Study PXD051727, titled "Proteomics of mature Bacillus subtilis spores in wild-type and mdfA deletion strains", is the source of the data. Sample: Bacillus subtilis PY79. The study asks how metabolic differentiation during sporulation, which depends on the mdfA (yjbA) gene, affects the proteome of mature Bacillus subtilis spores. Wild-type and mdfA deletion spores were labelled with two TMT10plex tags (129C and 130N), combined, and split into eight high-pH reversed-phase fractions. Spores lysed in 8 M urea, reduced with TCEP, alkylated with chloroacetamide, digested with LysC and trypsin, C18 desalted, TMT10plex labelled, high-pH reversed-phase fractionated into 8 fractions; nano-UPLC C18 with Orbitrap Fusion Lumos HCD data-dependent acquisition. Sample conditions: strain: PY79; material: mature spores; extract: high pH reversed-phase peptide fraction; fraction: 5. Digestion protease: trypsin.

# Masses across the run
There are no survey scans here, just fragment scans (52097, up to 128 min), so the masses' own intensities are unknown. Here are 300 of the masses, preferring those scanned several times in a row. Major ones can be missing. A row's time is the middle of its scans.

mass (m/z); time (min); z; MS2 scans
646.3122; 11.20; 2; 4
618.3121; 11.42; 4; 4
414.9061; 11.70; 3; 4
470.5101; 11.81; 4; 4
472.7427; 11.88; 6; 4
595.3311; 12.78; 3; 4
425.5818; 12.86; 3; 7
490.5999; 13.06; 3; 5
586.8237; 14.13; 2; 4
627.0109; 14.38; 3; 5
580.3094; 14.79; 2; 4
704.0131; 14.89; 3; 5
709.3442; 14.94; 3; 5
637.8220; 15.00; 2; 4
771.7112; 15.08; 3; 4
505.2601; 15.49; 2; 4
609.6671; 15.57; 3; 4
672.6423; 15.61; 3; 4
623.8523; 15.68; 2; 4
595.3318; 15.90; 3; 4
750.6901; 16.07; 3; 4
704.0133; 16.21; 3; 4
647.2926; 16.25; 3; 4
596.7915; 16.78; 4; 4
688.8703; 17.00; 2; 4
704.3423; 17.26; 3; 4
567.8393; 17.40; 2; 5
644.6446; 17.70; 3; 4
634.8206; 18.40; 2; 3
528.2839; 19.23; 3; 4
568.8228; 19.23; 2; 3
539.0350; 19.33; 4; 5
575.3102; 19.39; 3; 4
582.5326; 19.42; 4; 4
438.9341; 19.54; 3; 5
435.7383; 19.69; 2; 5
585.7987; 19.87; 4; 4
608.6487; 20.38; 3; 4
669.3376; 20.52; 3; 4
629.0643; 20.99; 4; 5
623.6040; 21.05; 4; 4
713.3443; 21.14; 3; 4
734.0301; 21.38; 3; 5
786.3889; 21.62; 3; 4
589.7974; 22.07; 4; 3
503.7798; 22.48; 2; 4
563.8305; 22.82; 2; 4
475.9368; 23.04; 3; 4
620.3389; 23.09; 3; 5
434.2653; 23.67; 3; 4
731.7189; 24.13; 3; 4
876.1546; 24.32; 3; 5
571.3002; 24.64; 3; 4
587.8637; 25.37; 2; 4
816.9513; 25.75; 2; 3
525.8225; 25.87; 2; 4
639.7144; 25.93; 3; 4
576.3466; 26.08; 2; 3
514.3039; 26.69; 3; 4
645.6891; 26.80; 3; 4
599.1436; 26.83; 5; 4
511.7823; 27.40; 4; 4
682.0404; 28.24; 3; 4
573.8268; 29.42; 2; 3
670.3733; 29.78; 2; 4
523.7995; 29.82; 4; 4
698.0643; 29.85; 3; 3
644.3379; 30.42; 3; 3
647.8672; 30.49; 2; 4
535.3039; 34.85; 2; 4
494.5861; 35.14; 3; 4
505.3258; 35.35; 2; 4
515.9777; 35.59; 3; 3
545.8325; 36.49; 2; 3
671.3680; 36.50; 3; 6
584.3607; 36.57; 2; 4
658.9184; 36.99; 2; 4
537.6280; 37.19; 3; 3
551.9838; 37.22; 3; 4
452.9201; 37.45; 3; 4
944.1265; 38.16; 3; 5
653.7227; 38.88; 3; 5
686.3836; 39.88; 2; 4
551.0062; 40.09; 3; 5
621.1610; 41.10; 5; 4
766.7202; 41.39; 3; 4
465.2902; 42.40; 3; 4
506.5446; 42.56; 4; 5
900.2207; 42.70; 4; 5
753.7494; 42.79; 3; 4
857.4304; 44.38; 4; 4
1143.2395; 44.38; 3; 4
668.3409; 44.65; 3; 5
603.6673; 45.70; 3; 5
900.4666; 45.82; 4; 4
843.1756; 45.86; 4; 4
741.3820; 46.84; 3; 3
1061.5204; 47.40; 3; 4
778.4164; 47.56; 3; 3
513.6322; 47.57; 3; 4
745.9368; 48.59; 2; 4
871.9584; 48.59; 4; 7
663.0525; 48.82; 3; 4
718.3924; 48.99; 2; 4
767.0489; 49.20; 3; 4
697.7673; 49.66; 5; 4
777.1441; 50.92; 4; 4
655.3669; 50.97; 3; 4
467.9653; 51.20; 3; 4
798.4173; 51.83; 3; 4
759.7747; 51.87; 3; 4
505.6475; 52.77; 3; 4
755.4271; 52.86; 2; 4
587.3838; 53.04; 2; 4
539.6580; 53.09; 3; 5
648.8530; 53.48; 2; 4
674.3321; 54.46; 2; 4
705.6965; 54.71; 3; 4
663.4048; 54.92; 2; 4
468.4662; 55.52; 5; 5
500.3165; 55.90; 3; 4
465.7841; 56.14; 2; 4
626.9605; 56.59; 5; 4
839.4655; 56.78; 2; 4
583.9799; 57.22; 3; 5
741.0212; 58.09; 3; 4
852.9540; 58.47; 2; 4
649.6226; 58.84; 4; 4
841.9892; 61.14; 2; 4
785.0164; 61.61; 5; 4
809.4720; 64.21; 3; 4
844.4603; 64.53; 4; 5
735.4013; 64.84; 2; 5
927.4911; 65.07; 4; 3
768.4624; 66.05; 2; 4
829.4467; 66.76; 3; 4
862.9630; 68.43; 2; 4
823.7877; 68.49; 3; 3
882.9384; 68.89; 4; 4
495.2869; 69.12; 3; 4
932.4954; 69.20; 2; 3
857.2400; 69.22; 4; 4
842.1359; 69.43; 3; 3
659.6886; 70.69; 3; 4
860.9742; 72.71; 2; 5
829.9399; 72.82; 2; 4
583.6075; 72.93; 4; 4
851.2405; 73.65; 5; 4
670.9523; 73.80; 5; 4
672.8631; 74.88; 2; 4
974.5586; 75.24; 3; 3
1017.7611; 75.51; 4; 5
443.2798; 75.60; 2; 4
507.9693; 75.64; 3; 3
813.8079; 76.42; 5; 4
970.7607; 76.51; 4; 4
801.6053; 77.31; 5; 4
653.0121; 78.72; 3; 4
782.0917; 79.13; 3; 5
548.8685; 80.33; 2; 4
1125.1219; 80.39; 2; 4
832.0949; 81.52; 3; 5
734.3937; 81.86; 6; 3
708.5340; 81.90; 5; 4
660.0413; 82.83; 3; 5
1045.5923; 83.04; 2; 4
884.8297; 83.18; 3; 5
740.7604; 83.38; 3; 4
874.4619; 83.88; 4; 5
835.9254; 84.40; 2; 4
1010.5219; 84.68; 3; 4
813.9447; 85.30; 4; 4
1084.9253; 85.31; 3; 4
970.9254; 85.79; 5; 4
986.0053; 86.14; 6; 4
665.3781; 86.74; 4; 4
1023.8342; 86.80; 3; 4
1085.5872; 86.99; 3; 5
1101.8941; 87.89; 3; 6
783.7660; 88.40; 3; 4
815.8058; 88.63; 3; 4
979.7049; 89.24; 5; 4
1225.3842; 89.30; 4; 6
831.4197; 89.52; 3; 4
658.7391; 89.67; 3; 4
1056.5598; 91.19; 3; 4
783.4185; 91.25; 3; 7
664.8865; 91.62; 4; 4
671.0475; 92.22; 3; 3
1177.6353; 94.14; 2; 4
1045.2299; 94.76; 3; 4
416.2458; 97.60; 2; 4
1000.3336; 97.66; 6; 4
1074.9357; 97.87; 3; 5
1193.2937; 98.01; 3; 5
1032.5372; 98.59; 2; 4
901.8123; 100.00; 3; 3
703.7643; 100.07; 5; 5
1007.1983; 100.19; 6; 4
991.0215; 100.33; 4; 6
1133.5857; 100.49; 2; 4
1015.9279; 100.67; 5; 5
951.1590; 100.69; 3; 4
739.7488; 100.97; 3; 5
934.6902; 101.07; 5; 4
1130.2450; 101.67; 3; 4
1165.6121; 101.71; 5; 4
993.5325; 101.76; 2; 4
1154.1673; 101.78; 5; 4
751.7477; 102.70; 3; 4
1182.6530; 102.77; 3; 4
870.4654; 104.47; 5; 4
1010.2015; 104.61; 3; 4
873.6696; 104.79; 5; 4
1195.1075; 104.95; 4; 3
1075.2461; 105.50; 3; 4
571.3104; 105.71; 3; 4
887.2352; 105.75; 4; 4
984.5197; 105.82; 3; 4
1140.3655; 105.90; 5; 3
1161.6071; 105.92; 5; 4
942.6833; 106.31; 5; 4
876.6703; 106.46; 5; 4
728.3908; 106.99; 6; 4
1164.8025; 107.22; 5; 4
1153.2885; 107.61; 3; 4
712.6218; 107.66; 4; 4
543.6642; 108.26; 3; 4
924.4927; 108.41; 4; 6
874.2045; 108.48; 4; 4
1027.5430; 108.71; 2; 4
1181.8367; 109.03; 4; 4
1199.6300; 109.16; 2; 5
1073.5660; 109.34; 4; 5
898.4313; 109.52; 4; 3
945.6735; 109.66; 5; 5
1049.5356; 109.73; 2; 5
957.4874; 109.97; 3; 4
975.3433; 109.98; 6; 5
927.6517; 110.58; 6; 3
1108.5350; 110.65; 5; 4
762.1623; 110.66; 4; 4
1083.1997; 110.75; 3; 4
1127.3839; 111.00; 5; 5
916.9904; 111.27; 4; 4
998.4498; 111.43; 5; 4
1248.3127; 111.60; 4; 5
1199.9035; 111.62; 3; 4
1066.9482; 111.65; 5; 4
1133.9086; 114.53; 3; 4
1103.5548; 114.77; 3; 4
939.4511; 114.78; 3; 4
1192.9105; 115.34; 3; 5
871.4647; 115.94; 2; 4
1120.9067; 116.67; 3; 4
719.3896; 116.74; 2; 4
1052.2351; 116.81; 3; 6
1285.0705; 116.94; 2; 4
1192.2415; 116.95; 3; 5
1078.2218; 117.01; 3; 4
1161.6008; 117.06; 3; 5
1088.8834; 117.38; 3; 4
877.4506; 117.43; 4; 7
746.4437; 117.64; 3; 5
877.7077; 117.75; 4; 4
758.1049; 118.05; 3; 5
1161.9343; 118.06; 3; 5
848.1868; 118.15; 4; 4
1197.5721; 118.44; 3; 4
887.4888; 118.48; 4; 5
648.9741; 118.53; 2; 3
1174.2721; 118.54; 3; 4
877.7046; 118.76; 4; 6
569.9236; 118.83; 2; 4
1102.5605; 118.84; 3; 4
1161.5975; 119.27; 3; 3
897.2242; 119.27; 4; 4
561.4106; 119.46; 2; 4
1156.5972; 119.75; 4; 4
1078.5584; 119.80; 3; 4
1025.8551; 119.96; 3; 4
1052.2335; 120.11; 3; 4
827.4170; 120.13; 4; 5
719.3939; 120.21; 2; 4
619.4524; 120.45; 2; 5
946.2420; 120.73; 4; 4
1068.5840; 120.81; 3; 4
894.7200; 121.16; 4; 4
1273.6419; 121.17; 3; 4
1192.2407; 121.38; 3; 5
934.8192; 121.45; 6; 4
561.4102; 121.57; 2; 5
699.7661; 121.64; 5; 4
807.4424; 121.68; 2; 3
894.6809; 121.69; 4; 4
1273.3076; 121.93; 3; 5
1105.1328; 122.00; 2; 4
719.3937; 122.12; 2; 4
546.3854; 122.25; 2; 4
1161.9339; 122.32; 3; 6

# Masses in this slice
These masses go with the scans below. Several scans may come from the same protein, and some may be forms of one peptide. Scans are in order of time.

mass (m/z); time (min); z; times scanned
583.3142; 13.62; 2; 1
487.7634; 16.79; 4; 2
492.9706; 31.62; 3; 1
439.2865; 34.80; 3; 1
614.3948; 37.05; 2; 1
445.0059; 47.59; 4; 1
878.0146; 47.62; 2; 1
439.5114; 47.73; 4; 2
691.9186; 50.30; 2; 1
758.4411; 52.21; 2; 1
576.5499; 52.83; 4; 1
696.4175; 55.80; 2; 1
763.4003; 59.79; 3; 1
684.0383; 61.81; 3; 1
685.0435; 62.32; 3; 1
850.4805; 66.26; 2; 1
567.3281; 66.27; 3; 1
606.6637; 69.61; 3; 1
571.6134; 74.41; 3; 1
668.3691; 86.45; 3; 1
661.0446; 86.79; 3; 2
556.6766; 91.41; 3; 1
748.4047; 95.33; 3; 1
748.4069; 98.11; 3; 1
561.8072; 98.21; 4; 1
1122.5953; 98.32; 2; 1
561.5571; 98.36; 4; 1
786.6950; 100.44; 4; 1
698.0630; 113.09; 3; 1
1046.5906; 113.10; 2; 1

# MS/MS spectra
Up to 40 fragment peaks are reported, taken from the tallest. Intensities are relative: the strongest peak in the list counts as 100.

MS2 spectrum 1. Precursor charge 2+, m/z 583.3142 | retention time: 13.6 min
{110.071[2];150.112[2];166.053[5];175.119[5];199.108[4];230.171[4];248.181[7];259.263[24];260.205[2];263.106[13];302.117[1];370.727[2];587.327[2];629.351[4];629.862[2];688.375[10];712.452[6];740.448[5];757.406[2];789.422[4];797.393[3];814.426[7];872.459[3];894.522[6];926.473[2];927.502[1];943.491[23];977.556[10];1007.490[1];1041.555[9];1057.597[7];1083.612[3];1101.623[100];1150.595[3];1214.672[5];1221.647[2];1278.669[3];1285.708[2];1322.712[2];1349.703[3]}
Identified fragments: y1 +R 175.119, y5 587.327, y6 +T 688.375, y7 +T 789.422, b5-CH4SO 757.406, b6-CH4SO 814.426, cleaved tag 230.171
Peptide candidates:
1. (tmt)-M(ox)TTNQGLR (fairly confident)
Protein: Catalase-2 (katE, P42234)

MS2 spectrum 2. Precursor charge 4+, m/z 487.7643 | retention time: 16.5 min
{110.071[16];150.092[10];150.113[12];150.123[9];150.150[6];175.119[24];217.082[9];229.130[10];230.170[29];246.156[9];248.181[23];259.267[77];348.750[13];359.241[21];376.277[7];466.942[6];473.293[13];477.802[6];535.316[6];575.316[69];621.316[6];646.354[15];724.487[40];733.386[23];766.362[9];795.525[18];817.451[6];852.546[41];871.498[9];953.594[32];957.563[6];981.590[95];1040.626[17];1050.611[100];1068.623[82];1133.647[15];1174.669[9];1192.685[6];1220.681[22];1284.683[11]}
Identified fragments: y1 +R 175.119, y2 +A 246.156, y3 +I 359.241, y5 +SE 575.316, y6 +A 646.354, y7 +S 733.386, b2 +(tmt)-K(tmt)H 724.487, b3 +A 795.525, b4 +G 852.546, b5 +E 981.590, b6 +S 1068.623, y2-NH3 229.130, b6-H2O 1050.611, b8-H2O 1284.683, a5 953.594, a6 1040.626, int ES 217.082, immonium H 110.071, cleaved tag 230.170
Peptide candidates:
1. (tmt)-K(tmt)HAGESM(ox)SASEIAR (confident)
Protein: ATP-dependent protease subunit ClpQ (clpQ, P39070)

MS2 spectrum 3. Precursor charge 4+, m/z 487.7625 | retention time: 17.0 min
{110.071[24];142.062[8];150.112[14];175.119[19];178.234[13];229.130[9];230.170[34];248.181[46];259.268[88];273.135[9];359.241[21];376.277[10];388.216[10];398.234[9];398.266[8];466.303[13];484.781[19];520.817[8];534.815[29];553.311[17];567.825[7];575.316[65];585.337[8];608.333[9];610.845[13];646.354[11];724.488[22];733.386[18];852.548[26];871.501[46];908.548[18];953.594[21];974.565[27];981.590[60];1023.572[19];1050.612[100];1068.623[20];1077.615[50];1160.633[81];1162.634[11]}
Same precursor as scan 2. The peaks in common include that scan's b4, b5, b6, y1, y3, y5, y6 and y7.
Identified fragments: y1 +R 175.119, y3 +IA 359.241, y5 +SE 575.316, y6 +A 646.354, y7 +S 733.386, b2 +(tmt)-K(tmt)H 724.488, b3²⁺ +A 398.266, b4 +G 852.548, b5 +E 981.590, b6 +S 1068.623, b6²⁺ 534.815, b7²⁺ +M(ox) 608.333, y2-NH3 229.130, b6-H2O 1050.612, a5 953.594, immonium H 110.071, cleaved tag 230.170
Peptide candidates:
1. (tmt)-K(tmt)HAGESM(ox)SASEIAR (confident)
Protein: ATP-dependent protease subunit ClpQ (clpQ, P39070)

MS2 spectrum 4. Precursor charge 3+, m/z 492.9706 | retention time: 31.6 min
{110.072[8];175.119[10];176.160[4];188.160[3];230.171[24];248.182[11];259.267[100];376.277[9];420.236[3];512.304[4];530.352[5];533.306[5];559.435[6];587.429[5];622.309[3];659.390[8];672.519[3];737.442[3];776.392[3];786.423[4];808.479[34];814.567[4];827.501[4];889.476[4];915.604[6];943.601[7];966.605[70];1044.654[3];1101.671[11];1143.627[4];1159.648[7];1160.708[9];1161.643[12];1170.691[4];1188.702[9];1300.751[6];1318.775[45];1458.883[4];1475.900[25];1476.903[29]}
Identified fragments: y1 +R 175.119, y5 533.306, y7 +NE 776.392, y8 +L 889.476, b1 +(tmt)-K(tmt) 587.429, b4 +LNE 943.601, b5 +T 1044.654, b6 +G 1101.671, b7 +S 1188.702, b7-H2O 1170.691, a1 559.435, a2 672.519, a4 915.604, a7 1160.708, p 1475.900, cleaved tag 230.171, p iso1 1476.903
Peptide candidates:
1. (tmt)-K(tmt)LNETGSLR isolated at M+1 (fairly confident)
Protein: Benzil reductase ((S)-benzoin forming) (yueD, O32099)

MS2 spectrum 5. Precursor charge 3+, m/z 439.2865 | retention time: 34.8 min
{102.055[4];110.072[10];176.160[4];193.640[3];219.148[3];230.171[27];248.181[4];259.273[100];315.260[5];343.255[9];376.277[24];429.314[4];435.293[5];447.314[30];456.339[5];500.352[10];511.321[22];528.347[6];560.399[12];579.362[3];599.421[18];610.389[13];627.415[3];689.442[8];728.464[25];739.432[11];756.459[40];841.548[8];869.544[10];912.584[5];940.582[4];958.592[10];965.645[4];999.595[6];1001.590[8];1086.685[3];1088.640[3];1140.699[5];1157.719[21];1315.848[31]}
Identified fragments: y1 +K(tmt) 376.277, y2 +A 447.314, y3 +L 560.399, y4 +E 689.442, b1²⁺ +(tmt)-R 193.640, b3 +AA 528.347, b4 +V 627.415, b5 +E 756.459, b6 +L 869.544, b7 +A 940.582, b3-NH3 511.321, b4-NH3 610.389, b5-NH3 739.432, a2 429.314, a3 500.352, a4 599.421, a5 728.464, a6 841.548, a7 912.584, p 1315.848, immonium E 102.055, cleaved tag 230.171
Peptide candidates:
1. (tmt)-RAAVELAK(tmt) (confident)
Protein: ATP-dependent protease subunit ClpQ (clpQ, P39070)

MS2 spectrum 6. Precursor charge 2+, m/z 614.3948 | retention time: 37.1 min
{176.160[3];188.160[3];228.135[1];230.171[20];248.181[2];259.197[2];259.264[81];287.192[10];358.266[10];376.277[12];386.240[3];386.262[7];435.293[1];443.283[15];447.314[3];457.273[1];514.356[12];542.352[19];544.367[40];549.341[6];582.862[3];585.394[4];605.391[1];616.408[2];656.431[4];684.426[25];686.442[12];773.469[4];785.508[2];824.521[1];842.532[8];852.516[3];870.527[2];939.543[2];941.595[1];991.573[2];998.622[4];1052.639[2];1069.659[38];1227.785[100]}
Identified fragments: y1 +K(tmt) 376.277, y2 +A 447.314, y3 +P 544.367, y5 +AA 686.442, y6 +V 785.508, y7 +G 842.532, y8 +V 941.595, b1 +(tmt)-G 287.192, b2 +V 386.262, b3 +G 443.283, b4 +V 542.352, b6 +AA 684.426, b8 +PA 852.516, a1 259.197, a2 358.266, a4 514.356, a6 656.431, a8 824.521, p-H2O²⁺ 605.391, p 1227.785, int GVA 228.135, cleaved tag 230.171
Peptide candidates:
1. (tmt)-GVGVAAPAK(tmt) (confident)
Protein: Catalase-2 (katE, P42234)

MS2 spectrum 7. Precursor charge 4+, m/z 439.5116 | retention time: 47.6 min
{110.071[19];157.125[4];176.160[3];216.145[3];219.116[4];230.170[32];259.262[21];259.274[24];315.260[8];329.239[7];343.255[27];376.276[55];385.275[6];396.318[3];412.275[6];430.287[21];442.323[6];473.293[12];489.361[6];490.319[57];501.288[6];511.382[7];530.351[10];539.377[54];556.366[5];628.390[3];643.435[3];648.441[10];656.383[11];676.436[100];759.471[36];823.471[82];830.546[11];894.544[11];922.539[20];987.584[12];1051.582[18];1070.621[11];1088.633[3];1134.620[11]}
Identified fragments: y1 +K(tmt) 376.276, y2 +N 490.319, b1 +(tmt)-I 343.255, b3 +PV 539.377, b4 +H 676.436, b5 +M(ox) 823.471, b6 +V 922.539, b7 +E 1051.582, y2-NH3 473.293, b5-CH4SO 759.471, b7-CH4SO 987.584, b8-CH4SO 1088.633, b8-H2O 1134.620, a1 315.260, a3 511.382, a4 648.441, a6 894.544, immonium H 110.071, cleaved tag 230.170
Peptide candidates:
1. (tmt)-IPVHM(ox)VETINK(tmt) (confident)
Protein: RNA polymerase sigma factor SigA (sigA, P06224)

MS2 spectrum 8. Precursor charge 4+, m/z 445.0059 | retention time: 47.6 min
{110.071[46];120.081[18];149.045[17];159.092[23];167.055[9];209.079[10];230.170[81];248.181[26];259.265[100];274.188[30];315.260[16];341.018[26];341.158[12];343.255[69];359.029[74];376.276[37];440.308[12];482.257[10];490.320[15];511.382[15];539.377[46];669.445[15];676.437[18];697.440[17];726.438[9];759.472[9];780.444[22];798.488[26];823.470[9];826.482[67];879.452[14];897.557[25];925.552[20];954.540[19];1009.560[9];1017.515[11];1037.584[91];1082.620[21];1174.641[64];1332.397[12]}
Against scan 7, this peptide measures about 21.98 Da heavier. The peaks in common include that scan's b1, b3, b4, b5, y1 and y2.
Identified fragments: y1 +K(tmt) 376.276, y2 +N 490.320, y6 954.540, b1 +(tmt)-I 343.255, b2 +P 440.308, b3 +V 539.377, b4 +H 676.437, b5 +M(ox) 823.470, y7-CH4SO 1037.584, y8-CH4SO 1174.641, b5-CH4SO 759.472, b7-CH4SO 1009.560, a1 315.260, a3 511.382, immonium H 110.071, cleaved tag 230.170
Peptide candidates:
1. (tmt)-IPVHM(ox)VETINK(tmt) + a sodium ion in place of a proton (+21.982 Da) (site open) (fairly confident)
Protein: RNA polymerase sigma factor SigA (sigA, P06224)

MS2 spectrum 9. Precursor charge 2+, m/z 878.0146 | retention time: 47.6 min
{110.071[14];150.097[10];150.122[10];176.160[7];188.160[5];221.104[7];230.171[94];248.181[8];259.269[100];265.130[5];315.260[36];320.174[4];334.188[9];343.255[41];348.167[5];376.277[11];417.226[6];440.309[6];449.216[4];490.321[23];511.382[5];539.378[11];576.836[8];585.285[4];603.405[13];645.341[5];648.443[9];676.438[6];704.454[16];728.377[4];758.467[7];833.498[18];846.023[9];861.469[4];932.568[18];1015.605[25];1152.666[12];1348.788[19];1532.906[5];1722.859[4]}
Same neutral mass as scan 7, at another charge and at about the same time. The peaks in common include scan 7's b1, b3, b4, y1 and y2.
Identified fragments: y1 +K(tmt) 376.277, y2 +N 490.321, y3 +I 603.405, y4 +T 704.454, y5 +E 833.498, y6 +V 932.568, b1 +(tmt)-I 343.255, b2 +P 440.309, b3 +V 539.378, b4 +H 676.438, y7-CH4SO 1015.605, y8-CH4SO 1152.666, y10-CH4SO 1348.788, a1 315.260, a3 511.382, a4 648.443, p-CH4SO²⁺ 846.023, int PVH 334.188, immonium H 110.071, cleaved tag 230.171
Peptide candidates:
1. (tmt)-IPVHM(ox)VETINK(tmt) (confident)
Protein: RNA polymerase sigma factor SigA (sigA, P06224)

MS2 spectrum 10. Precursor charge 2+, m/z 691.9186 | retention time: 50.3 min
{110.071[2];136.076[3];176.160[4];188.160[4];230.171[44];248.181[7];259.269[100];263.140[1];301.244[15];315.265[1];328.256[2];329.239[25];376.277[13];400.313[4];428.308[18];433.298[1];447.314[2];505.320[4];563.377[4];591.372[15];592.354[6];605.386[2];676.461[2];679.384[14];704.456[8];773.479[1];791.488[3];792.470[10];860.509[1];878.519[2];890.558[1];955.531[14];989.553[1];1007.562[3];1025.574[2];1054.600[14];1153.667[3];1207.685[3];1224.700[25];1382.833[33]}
Identified fragments: y1 +K(tmt) 376.277, y2 +E 505.320, y3 +S 592.354, y4 +S 679.384, y5 +L 792.470, y6 +Y 955.531, y7 +V 1054.600, b1 +(tmt)-V 329.239, b2 +V 428.308, b3 +Y 591.372, b4 +L 704.456, b5 +S 791.488, b6 +S 878.519, b7 +E 1007.562, b5-H2O 773.479, b6-H2O 860.509, b7-H2O 989.553, a1 301.244, a2 400.313, a3 563.377, a4 676.461, p 1382.833, int VY 263.140, immonium Y 136.076, cleaved tag 230.171
Peptide candidates:
1. (tmt)-VVYLSSEK(tmt) (confident)
Protein: Chromosomal replication initiator protein DnaA (dnaA, P05648)

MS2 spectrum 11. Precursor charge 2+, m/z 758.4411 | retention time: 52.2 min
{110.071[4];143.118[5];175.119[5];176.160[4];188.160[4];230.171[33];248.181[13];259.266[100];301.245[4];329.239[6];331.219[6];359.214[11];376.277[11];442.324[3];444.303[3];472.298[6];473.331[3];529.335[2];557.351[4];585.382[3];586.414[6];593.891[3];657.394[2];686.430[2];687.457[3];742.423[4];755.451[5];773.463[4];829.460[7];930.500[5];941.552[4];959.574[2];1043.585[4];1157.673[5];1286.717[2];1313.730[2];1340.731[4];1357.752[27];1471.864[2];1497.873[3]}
Identified fragments: y1 +R 175.119, y7 742.423, y8 +S 829.460, y9 +T 930.500, y10 +L 1043.585, b1 +(tmt)-E 359.214, b2 +I 472.298, b3 +L 585.382, b4 +T 686.430, b5 +S 773.463, b7 +PA 941.552, b5-H2O 755.451, a1 331.219, a2 444.303, cleaved tag 230.171
Peptide candidates:
1. (tmt)-EILTSPALSQAR isolated at M+1 (confident)
Protein: Catalase-2 (katE, P42234)

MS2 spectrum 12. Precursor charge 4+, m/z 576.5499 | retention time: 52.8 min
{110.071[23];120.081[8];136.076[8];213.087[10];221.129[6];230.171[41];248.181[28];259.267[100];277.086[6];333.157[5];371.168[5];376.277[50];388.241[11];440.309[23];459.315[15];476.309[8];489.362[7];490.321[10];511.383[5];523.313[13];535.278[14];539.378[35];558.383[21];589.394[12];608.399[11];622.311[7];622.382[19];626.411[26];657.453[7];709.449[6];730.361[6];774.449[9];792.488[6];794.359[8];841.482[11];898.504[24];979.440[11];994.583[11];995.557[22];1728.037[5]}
Identified fragments: y1 +K(tmt) 376.277, y2 +M(ox) 523.313, y3 +V 622.382, y5 +AV 792.488, b2 +(tmt)-SA 388.241, b3 +M(ox) 535.278, b4 +S 622.311, b6 +GD 794.359, b8 +GQ 979.440, y2-CH4SO 459.315, y3-CH4SO 558.383, y4-CH4SO 657.453, b6-CH4SO 730.361, int FGQ 333.157, immonium F 120.081, cleaved tag 230.171
Peptide candidates:
1. (tmt)-SAM(ox)SGDGQVTFGQAVVM(ox)K(tmt) (confident)
Protein: ATP-dependent protease subunit ClpQ (clpQ, P39070)

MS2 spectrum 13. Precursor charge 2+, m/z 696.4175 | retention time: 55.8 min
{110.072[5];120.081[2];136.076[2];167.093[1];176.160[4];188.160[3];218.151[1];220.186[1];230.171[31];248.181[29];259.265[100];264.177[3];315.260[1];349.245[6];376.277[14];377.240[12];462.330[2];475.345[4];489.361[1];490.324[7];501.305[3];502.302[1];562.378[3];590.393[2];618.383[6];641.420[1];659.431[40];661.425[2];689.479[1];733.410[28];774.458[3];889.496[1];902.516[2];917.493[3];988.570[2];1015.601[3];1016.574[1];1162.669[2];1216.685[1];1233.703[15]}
Identified fragments: y1 +K(tmt) 376.277, y2 +V 475.345, y3 +S 562.378, y4 +P 659.431, y5 +D 774.458, y6 +Q 902.516, y7 +L 1015.601, b1 +(tmt)-F 377.240, b2 +L 490.324, b3 +Q 618.383, b4 +D 733.410, b6 +PS 917.493, y4-H2O 641.420, a1 349.245, a2 462.330, a3 590.393, a6 889.496, immonium F 120.081, cleaved tag 230.171
Peptide candidates:
1. (tmt)-FLQDPSVK(tmt) (confident)
Protein: Catalase-2 (katE, P42234)

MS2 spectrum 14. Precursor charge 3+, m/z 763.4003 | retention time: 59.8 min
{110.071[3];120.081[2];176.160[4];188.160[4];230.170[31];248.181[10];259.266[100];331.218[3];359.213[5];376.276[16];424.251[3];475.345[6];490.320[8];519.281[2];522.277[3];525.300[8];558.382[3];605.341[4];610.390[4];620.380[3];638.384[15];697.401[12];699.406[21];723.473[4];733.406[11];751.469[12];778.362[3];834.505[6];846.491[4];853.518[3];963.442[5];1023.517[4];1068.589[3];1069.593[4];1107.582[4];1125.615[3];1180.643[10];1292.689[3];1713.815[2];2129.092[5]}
Identified fragments: y1 +K(tmt) 376.276, b3 +(tmt)-SAM 519.281, b6 +SGD 778.362, b8 +GQ 963.442, y3-CH4SO 558.382, immonium F 120.081, cleaved tag 230.170
Peptide candidates:
1. (tmt)-SAMSGDGQVTFGQAVVM(ox)K(tmt) isolated at M+1 (tentative)
Protein: ATP-dependent protease subunit ClpQ (clpQ, P39070), if the peptide is right

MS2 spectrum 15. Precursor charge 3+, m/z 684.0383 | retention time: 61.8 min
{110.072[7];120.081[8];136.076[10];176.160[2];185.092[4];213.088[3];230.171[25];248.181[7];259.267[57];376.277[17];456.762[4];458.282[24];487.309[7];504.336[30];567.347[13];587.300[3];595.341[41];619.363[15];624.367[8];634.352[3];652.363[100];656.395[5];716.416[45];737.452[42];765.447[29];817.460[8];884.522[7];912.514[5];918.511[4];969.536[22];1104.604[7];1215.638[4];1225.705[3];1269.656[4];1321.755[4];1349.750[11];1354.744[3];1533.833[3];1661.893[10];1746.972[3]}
Identified fragments: y1 +K(tmt) 376.277, y2 +Q 504.336, y3 +D 619.363, y4 +P 716.416, y5 +T 817.460, y6 +T 918.511, b2 +(tmt)-LD 458.282, b3 +H 595.341, b4 +G 652.363, b5 +I 765.447, b6 +F 912.514, b6²⁺ 456.762, b7 +G 969.536, y2-NH3 487.309, b4-H2O 634.352, b9-H2O 1215.638, a3 567.347, a4 624.367, a5 737.452, a6 884.522, int PD-CO 185.092, int PD 213.088, immonium H 110.072, immonium F 120.081, immonium Y 136.076, cleaved tag 230.171
Peptide candidates:
1. (tmt)-LDHGIFGYTTPDQK(tmt) (confident)
Protein: Cystathionine beta-lyase PatB (patB, Q08432)

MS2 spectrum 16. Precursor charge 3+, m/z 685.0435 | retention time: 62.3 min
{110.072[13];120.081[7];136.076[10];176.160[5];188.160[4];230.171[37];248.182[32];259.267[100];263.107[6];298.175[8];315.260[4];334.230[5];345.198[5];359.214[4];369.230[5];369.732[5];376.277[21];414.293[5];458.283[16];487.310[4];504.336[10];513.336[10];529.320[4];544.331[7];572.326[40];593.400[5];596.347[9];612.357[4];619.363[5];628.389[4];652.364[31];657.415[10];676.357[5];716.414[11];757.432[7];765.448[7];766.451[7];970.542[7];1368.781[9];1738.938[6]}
Identified fragments: y1 +K(tmt) 376.277, y2 +Q 504.336, y3 +D 619.363, y4 +P 716.414, b2 +(tmt)-LD 458.283, b3²⁺ +H 298.175, b4 +G 652.364, b5 +I 765.448, y2-NH3 487.310, a1 315.260, immonium H 110.072, immonium F 120.081, immonium Y 136.076, cleaved tag 230.171, b5 iso1 766.451
Peptide candidates:
1. (tmt)-LDHGIFGYTTPDQK(tmt) isolated at M+3 (confident)
Protein: Cystathionine beta-lyase PatB (patB, Q08432)

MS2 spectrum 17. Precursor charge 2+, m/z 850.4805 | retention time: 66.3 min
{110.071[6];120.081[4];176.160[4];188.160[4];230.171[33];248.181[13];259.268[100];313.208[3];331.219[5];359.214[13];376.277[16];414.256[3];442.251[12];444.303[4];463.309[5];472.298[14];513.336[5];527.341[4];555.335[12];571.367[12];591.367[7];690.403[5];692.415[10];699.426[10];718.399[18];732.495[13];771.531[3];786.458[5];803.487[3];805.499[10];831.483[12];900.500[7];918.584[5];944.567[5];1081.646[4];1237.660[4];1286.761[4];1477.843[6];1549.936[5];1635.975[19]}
Identified fragments: y1 +K(tmt) 376.277, y2 +S 463.309, y4 +GA 591.367, y5 +T 692.415, y6 +I 805.499, y7 +I 918.584, y8 +Y 1081.646, b2-CH4SO 442.251, b3-CH4SO 555.335, b4-CH4SO 718.399, b5-CH4SO 831.483, b6-CH4SO 944.567, cleaved tag 230.171
Peptide candidates:
1. (tmt)-M(ox)ELYIITGASK(tmt) (fairly confident)
Protein: Benzil reductase ((S)-benzoin forming) (yueD, O32099)

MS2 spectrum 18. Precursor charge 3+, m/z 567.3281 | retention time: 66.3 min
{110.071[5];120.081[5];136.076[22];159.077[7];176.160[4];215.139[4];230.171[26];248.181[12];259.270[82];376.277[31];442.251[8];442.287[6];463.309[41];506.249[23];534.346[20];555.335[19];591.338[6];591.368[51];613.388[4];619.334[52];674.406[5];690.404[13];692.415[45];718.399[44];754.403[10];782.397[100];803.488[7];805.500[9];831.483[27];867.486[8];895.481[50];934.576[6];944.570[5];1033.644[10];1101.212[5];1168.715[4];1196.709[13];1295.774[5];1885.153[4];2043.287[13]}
Same neutral mass as scan 17, in a different charge state and at about the same time. The peaks in common include scan 17's y1, y2, y4, y5 and y6.
Identified fragments: y1 +K(tmt) 376.277, y2 +S 463.309, y3 +A 534.346, y4 +G 591.368, y5 +T 692.415, y6 +I 805.500, b2 +(tmt)-M(ox)E 506.249, b3 +L 619.334, b4 +Y 782.397, b5 +I 895.481, y5-H2O 674.406, b2-CH4SO 442.251, b3-CH4SO 555.335, b4-CH4SO 718.399, b5-CH4SO 831.483, b6-CH4SO 944.570, a3 591.338, a4 754.403, a5 867.486, int TG 159.077, int IT 215.139, immonium Y 136.076, cleaved tag 230.171
Peptide candidates:
1. (tmt)-M(ox)ELYIITGASK(tmt) (confident)
Protein: Benzil reductase ((S)-benzoin forming) (yueD, O32099)

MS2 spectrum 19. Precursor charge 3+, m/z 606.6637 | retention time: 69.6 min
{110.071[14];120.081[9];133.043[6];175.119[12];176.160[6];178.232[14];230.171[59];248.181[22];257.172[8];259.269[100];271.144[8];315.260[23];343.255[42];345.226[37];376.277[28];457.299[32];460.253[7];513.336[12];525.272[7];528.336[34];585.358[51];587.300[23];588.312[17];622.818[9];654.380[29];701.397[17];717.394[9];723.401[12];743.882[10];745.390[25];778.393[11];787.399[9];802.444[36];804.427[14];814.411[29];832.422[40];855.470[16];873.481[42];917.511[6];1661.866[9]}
Identified fragments: y1 +R 175.119, y3 +GL 345.226, y4 +D 460.253, y5 +Q 588.312, y6 +L 701.397, y7 +T 802.444, y8 +A 873.481, b1 +(tmt)-L 343.255, b2 +N 457.299, b3 +A 528.336, b4 +G 585.358, b5 +C(cam) 745.390, b6 +S 832.422, y8-H2O 855.470, b6-H2O 814.411, a1 315.260, a5 717.394, a6 804.427, immonium C(cam) 133.043, cleaved tag 230.171
Peptide candidates:
1. (tmt)-LNAGC(cam)SLATLQDGLR (confident)
Protein: Cystathionine beta-lyase PatB (patB, Q08432)

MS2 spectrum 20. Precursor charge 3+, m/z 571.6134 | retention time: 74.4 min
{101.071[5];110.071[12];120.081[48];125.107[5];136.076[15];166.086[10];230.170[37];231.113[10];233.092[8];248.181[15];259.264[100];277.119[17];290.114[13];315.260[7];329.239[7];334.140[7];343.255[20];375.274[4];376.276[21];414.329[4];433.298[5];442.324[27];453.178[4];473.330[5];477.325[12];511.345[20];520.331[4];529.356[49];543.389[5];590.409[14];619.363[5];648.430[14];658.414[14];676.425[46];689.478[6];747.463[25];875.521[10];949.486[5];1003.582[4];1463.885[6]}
Identified fragments: nothing assigned
Peptide candidates: unassigned

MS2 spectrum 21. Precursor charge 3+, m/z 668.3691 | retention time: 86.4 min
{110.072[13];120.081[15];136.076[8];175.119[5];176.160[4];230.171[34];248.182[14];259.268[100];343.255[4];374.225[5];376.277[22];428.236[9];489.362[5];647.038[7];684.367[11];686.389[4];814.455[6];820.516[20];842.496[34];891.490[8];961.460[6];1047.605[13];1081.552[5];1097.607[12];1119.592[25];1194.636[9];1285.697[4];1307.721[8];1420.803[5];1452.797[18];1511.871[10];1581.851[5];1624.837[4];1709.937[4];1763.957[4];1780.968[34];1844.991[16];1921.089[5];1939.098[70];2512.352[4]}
Identified fragments: y1 +K(tmt) 376.277, y2 +L 489.362, y5 +PSF 820.516, y9 1285.697, y11 +LL 1511.871, b2-CH4SO 428.236, b8-CH4SO 1119.592, p-CH4SO³⁺ 647.038, immonium F 120.081, cleaved tag 230.171
Peptide candidates:
1. (tmt)-M(ox)DLLSIQDPSFLK(tmt) and a sodium ion in place of a proton (+21.982 Da), position not fixed by the fragments (tentative)
Protein: 1-deoxy-D-xylulose-5-phosphate synthase (dxs, P54523), if the peptide is right

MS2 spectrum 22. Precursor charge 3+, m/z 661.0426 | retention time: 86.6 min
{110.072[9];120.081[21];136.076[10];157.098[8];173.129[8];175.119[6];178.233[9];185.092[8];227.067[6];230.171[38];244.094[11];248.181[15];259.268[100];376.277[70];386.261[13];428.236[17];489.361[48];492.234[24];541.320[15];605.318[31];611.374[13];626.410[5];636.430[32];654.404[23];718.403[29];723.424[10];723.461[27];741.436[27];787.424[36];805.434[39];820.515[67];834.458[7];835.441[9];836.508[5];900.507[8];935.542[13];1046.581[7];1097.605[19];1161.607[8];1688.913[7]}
Identified fragments: y1 +K(tmt) 376.277, y2 +L 489.361, y3 +F 636.430, y4 +S 723.461, y5 +P 820.515, y6 +D 935.542, b2 +(tmt)-M(ox)D 492.234, b3 +L 605.318, b4 +L 718.403, b5 +S 805.434, b7 +IQ 1046.581, b8 +D 1161.607, b2-CH4SO 428.236, b3-CH4SO 541.320, b4-CH4SO 654.404, b5-CH4SO 741.436, b5-H2O 787.424, b6-H2O 900.507, b8-CH4SO 1097.605, int PS-CO 157.098, int PS 185.092, int QD 244.094, immonium F 120.081, cleaved tag 230.171
Peptide candidates:
1. (tmt)-M(ox)DLLSIQDPSFLK(tmt) (confident)
Protein: 1-deoxy-D-xylulose-5-phosphate synthase (dxs, P54523)

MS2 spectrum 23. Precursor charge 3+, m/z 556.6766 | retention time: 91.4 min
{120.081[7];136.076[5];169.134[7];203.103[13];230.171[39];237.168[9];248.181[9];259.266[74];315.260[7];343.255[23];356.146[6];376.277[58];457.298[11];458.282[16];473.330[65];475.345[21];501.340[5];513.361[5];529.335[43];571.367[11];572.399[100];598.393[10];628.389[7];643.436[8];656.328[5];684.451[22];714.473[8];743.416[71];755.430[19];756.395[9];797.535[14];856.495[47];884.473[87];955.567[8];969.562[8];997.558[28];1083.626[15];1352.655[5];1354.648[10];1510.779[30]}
Identified fragments: y1 +K(tmt) 376.277, y2 +V 475.345, y3 +P 572.399, y6²⁺ +ELV 457.298, b1 +(tmt)-L 343.255, b2 +W 529.335, b4 +PE 755.430, b5 +E 884.473, b6 +L 997.558, a1 315.260, a2 501.340, a3 598.393, a6 969.562, int PEE 356.146, cleaved tag 230.171
Peptide candidates:
1. (tmt)-LWPEELVPVK(tmt) (confident)
Protein: Catalase-2 (katE, P42234)
Apparently also in the isolation window: (tmt)-LGLDDIVAGLPK(tmt) (3+, m/z 557.01): y2 473.330, b3 513.361, b4 628.389, y4 643.436, y5 714.473, b5 743.416, b6 856.495, b7 955.567, b9 1083.626

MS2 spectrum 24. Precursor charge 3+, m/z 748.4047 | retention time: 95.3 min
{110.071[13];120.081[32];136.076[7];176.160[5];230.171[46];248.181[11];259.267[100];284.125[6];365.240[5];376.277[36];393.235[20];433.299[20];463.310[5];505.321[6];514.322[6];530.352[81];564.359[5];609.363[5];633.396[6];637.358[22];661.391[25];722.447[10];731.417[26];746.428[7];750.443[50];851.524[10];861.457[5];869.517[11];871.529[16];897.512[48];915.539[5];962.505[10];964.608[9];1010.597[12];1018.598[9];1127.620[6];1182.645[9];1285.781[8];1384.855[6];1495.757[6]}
Identified fragments: y1 +K(tmt) 376.277, y2 +G 433.299, y3 +P 530.352, y5 +SE 746.428, y6 +D 861.457, y7 +T 962.505, b1 +(tmt)-Y 393.235, b3 +PF 637.358, b4 +L 750.443, b5 +F 897.512, b6 +I 1010.597, b8 +DG 1182.645, a1 365.240, a3 609.363, a4 722.447, a5 869.517, int EPG 284.125, immonium F 120.081, immonium Y 136.076, cleaved tag 230.171
Peptide candidates:
1. (tmt)-YPFLFIDGVTDSEPGK(tmt) (confident)
Protein: Uncharacterized protein YcsD (ycsD, P42961)

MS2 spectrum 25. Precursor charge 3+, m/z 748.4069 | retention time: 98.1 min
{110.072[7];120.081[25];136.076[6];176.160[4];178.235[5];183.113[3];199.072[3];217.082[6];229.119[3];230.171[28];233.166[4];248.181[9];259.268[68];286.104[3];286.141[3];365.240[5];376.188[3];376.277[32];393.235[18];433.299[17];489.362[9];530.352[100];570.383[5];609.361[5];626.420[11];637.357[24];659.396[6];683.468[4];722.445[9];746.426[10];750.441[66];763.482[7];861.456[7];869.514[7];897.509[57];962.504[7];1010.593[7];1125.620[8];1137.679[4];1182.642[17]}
Same precursor as scan 24, but 3 min later. The peaks in common include that scan's b6, b8, y1, y2, y3, y5, y6 and y7.
Identified fragments: y1 +K(tmt) 376.277, y2 +G 433.299, y3 +P 530.352, y4 +E 659.396, y5 +S 746.426, y6 +D 861.456, y7 +T 962.504, b1 +(tmt)-Y 393.235, b3 +PF 637.357, b4 +L 750.441, b5 +F 897.509, b6 +I 1010.593, b7 +D 1125.620, b8 +G 1182.642, a1 365.240, a3 609.361, a4 722.445, a5 869.514, int TD-H2O 199.072, int TD 217.082, int ID 229.119, int IDG 286.141, int FID 376.188, immonium F 120.081, immonium Y 136.076, cleaved tag 230.171
Peptide candidates:
1. (tmt)-YPFLFIDGVTDSEPGK(tmt) (confident)
Protein: Uncharacterized protein YcsD (ycsD, P42961)

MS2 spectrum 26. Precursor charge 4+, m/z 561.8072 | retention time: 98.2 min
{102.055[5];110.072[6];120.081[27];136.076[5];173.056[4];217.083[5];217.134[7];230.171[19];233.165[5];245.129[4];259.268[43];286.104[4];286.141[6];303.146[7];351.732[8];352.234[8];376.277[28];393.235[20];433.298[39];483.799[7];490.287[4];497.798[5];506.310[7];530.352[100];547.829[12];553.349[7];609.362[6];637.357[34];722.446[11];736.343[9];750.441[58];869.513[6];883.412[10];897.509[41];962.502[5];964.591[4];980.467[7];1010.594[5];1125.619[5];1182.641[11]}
Identified fragments: y1 +K(tmt) 376.277, y2 +G 433.298, y3 +P 530.352, y7 962.502, b1 +(tmt)-Y 393.235, b2 +P 490.287, b3 +F 637.357, b4 +L 750.441, b5 +F 897.509, b6 +I 1010.594, b7 +D 1125.619, b8 +G 1182.641, a3 609.362, a4 722.446, a5 869.513, int DG 173.056, int TD 217.083, int PF-CO 217.134, int PF 245.129, int IDG 286.141, immonium E 102.055, immonium F 120.081, immonium Y 136.076, cleaved tag 230.171
Peptide candidates:
1. (tmt)-YPFLFIDGVTDSEPGK(tmt) isolated at M+1 (confident)
Protein: Uncharacterized protein YcsD (ycsD, P42961)

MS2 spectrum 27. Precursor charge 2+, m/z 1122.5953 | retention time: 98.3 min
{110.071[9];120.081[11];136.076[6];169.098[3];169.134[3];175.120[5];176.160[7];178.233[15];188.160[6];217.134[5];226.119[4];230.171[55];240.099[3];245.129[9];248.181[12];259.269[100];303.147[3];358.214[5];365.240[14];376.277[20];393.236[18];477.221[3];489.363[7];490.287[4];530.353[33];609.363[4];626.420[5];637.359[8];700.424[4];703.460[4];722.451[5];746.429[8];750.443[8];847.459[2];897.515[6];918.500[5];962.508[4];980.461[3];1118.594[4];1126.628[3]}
Identified fragments: y1 +K(tmt) 376.277, y3 +PG 530.353, y5 +SE 746.429, y7 +TD 962.508, y9 +GV 1118.594, b1 +(tmt)-Y 393.236, b2 +P 490.287, b3 +F 637.359, b4 +L 750.443, b5 +F 897.515, a1 365.240, a3 609.363, a4 722.451, int PFL 358.214, immonium F 120.081, immonium Y 136.076, cleaved tag 230.171
Peptide candidates:
1. (tmt)-YPFLFIDGVTDSEPGK(tmt) isolated at M+1 (fairly confident)
Protein: Uncharacterized protein YcsD (ycsD, P42961)

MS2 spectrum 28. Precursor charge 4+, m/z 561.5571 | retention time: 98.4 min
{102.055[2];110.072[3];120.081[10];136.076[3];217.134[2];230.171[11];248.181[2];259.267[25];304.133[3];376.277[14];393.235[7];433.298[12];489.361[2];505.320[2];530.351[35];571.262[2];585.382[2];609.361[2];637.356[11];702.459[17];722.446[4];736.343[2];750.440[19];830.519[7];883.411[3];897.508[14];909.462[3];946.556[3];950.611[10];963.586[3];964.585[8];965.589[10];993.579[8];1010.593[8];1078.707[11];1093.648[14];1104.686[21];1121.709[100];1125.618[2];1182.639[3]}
Same neutral mass as scan 25, at another charge and at about the same time. Recurring here: that scan's b4, b5, b6, b7, b8, y1, y2 and y3.
Identified fragments: y1 +K(tmt) 376.277, y2 +G 433.298, y3 +P 530.351, b1 +(tmt)-Y 393.235, b3 +PF 637.356, b4 +L 750.440, b5 +F 897.508, b6 +I 1010.593, b7 +D 1125.618, b8 +G 1182.639, a3 609.361, a4 722.446, immonium E 102.055, immonium F 120.081, immonium Y 136.076, cleaved tag 230.171
Peptide candidates:
1. (tmt)-YPFLFIDGVTDSEPGK(tmt) (confident)
Protein: Uncharacterized protein YcsD (ycsD, P42961)

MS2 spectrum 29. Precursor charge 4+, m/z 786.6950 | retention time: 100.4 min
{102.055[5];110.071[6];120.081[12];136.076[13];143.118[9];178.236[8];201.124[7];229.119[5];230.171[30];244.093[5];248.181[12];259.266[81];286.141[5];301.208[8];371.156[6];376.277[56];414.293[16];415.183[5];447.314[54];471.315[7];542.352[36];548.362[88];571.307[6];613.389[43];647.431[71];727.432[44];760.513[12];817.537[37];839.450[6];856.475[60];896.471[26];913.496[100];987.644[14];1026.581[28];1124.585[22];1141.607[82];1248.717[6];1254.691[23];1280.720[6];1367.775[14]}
Identified fragments: y1 +K(tmt) 376.277, y2 +A 447.314, y3 +T 548.362, y4 +V 647.431, y5 +I 760.513, y6 +G 817.537, y8 +GL 987.644, b1 +(tmt)-A 301.208, b2 +I 414.293, b3 +G 471.315, b4 +A 542.352, b5 +A 613.389, b6 +N 727.432, b7 +E 856.475, b8 +G 913.496, b9 +I 1026.581, b10 +D 1141.607, b11 +L 1254.691, b12 +L 1367.775, b7-NH3 839.450, b8-NH3 896.471, b10-NH3 1124.585, int VT 201.124, int ID 229.119, int NE 244.093, int GID 286.141, int EGID 415.183, immonium E 102.055, cleaved tag 230.171
Peptide candidates:
1. (tmt)-AIGAANEGIDLLQSSVGTTEGLGIVTAK(tmt) (confident)
Protein: Catalase-2 (katE, P42234)

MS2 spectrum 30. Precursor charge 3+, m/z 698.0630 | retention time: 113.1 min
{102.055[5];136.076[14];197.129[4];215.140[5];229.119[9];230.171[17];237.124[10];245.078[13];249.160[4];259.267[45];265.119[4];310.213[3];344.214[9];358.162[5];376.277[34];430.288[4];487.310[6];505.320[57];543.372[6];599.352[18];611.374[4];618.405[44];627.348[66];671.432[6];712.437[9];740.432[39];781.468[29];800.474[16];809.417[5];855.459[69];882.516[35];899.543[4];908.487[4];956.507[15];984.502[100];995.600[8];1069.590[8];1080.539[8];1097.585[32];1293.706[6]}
Identified fragments: y1 +K(tmt) 376.277, y2 +E 505.320, y3 +I 618.405, y4 +Y 781.468, y5 +T 882.516, y6 +I 995.600, b2 +(tmt)-GG 344.214, b4 +PW 627.348, b5 +L 740.432, b6 +D 855.459, b7 +E 984.502, b8 +L 1097.585, y2-H2O 487.310, b10-H2O 1293.706, a4 599.352, a5 712.437, a7 956.507, a8 1069.590, int IT-H2O 197.129, int IT 215.140, int LD 229.119, int TY-CO 237.124, int DE 245.078, int TY 265.119, int LDE 358.162, immonium E 102.055, immonium Y 136.076, cleaved tag 230.171
Peptide candidates:
1. (tmt)-GGPWLDELITYIEK(tmt) (confident)
Protein: Cystathionine beta-lyase PatB (patB, Q08432)

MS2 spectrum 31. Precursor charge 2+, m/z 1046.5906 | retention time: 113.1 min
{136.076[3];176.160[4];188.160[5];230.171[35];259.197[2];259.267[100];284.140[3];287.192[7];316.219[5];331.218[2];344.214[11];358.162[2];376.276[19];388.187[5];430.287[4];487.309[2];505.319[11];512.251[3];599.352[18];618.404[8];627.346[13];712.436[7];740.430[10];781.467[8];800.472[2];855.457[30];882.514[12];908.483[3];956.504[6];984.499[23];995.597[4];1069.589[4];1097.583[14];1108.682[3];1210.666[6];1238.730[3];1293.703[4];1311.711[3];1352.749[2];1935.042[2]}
Same neutral mass as scan 30, in a different charge state and at about the same time. Shared peaks include scan 30's b7, b8, y1, y2, y3, y4, y5 and y6.
Identified fragments: y1 +K(tmt) 376.276, y2 +E 505.319, y3 +I 618.404, y4 +Y 781.467, y5 +T 882.514, y6 +I 995.597, y7 +L 1108.682, y9 +DE 1352.749, b1 +(tmt)-G 287.192, b2 +G 344.214, b4 +PW 627.346, b5 +L 740.430, b6 +D 855.457, b7 +E 984.499, b8 +L 1097.583, b9 +I 1210.666, b10 +T 1311.711, y2-H2O 487.309, b10-H2O 1293.703, a1 259.197, a2 316.219, a4 599.352, a5 712.436, a7 956.504, a8 1069.589, int PW 284.140, int LDE 358.162, int PWLD 512.251, immonium Y 136.076, cleaved tag 230.171
Peptide candidates:
1. (tmt)-GGPWLDELITYIEK(tmt) (confident)
Protein: Cystathionine beta-lyase PatB (patB, Q08432)

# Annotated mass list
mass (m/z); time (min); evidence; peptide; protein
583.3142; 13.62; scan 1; (tmt)-M(ox)TTNQGLR; katE
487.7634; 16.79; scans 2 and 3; (tmt)-K(tmt)HAGESM(ox)SASEIAR; clpQ
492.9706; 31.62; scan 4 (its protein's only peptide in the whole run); (tmt)-K(tmt)LNETGSLR isolated at M+1; yueD (rests on one peptide)
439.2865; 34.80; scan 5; (tmt)-RAAVELAK(tmt); clpQ
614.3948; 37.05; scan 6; (tmt)-GVGVAAPAK(tmt); katE
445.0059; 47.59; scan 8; (tmt)-IPVHM(ox)VETINK(tmt) + a sodium ion in place of a proton (+21.982 Da) (site open); sigA
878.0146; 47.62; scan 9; (tmt)-IPVHM(ox)VETINK(tmt); sigA
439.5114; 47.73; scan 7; (tmt)-IPVHM(ox)VETINK(tmt); sigA
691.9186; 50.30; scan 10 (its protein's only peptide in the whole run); (tmt)-VVYLSSEK(tmt); dnaA (rests on one peptide)
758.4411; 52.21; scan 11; (tmt)-EILTSPALSQAR isolated at M+1; katE
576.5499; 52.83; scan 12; (tmt)-SAM(ox)SGDGQVTFGQAVVM(ox)K(tmt); clpQ
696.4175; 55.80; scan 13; (tmt)-FLQDPSVK(tmt); katE
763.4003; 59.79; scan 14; (tmt)-SAMSGDGQVTFGQAVVM(ox)K(tmt) isolated at M+1 (uncertain); clpQ, if the peptide is right
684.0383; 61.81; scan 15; (tmt)-LDHGIFGYTTPDQK(tmt); patB
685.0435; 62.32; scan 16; (tmt)-LDHGIFGYTTPDQK(tmt) isolated at M+3; patB
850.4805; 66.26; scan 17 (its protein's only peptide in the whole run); (tmt)-M(ox)ELYIITGASK(tmt); yueD (rests on one peptide)
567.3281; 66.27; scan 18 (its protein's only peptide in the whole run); (tmt)-M(ox)ELYIITGASK(tmt); yueD (rests on one peptide)
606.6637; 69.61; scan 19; (tmt)-LNAGC(cam)SLATLQDGLR; patB
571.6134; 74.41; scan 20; unlabelled; -
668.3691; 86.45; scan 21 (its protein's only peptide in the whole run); (tmt)-M(ox)DLLSIQDPSFLK(tmt) plus a sodium ion in place of a proton (+21.982 Da), site not determined (only a guess); dxs, if the peptide is right (rests on one peptide)
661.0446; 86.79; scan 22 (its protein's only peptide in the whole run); (tmt)-M(ox)DLLSIQDPSFLK(tmt); dxs (rests on one peptide)
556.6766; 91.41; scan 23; (tmt)-LWPEELVPVK(tmt); katE
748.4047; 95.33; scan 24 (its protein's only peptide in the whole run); (tmt)-YPFLFIDGVTDSEPGK(tmt); ycsD (rests on one peptide)
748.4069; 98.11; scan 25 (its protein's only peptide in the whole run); (tmt)-YPFLFIDGVTDSEPGK(tmt); ycsD (rests on one peptide)
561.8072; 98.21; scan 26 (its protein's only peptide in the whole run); (tmt)-YPFLFIDGVTDSEPGK(tmt) isolated at M+1; ycsD (rests on one peptide)
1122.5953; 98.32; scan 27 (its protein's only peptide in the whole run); (tmt)-YPFLFIDGVTDSEPGK(tmt) isolated at M+1; ycsD (rests on one peptide)
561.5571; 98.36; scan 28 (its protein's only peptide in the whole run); (tmt)-YPFLFIDGVTDSEPGK(tmt); ycsD (rests on one peptide)
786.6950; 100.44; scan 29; (tmt)-AIGAANEGIDLLQSSVGTTEGLGIVTAK(tmt); katE
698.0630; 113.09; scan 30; (tmt)-GGPWLDELITYIEK(tmt); patB
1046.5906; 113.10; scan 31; (tmt)-GGPWLDELITYIEK(tmt); patB

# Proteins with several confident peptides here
- Scans 1, 6, 11, 13, 23 and 29: 6 peptides of Catalase-2 (katE, P42234). These scans cover residues 30-37, 102-109, 309-318, 509-517, 523-534 and 633-660 of its 686 residues.
- Scans 2, 3, 5 and 12: 3 peptides of ATP-dependent protease subunit ClpQ (clpQ, P39070). These scans cover residues 18-35, 80-87 and 145-158 of its 181 residues. Scan 14 may belong here too.
- Scans 4, 17 and 18: 2 peptides of Benzil reductase ((S)-benzoin forming) (yueD, O32099). These scans cover residues 1-11 and 206-214 of its 243 residues.
- Scans 15, 16, 19, 30 and 31: 3 peptides of Cystathionine beta-lyase PatB (patB, Q08432). These scans cover residues 53-66, 284-297 and 366-380 of its 387 residues.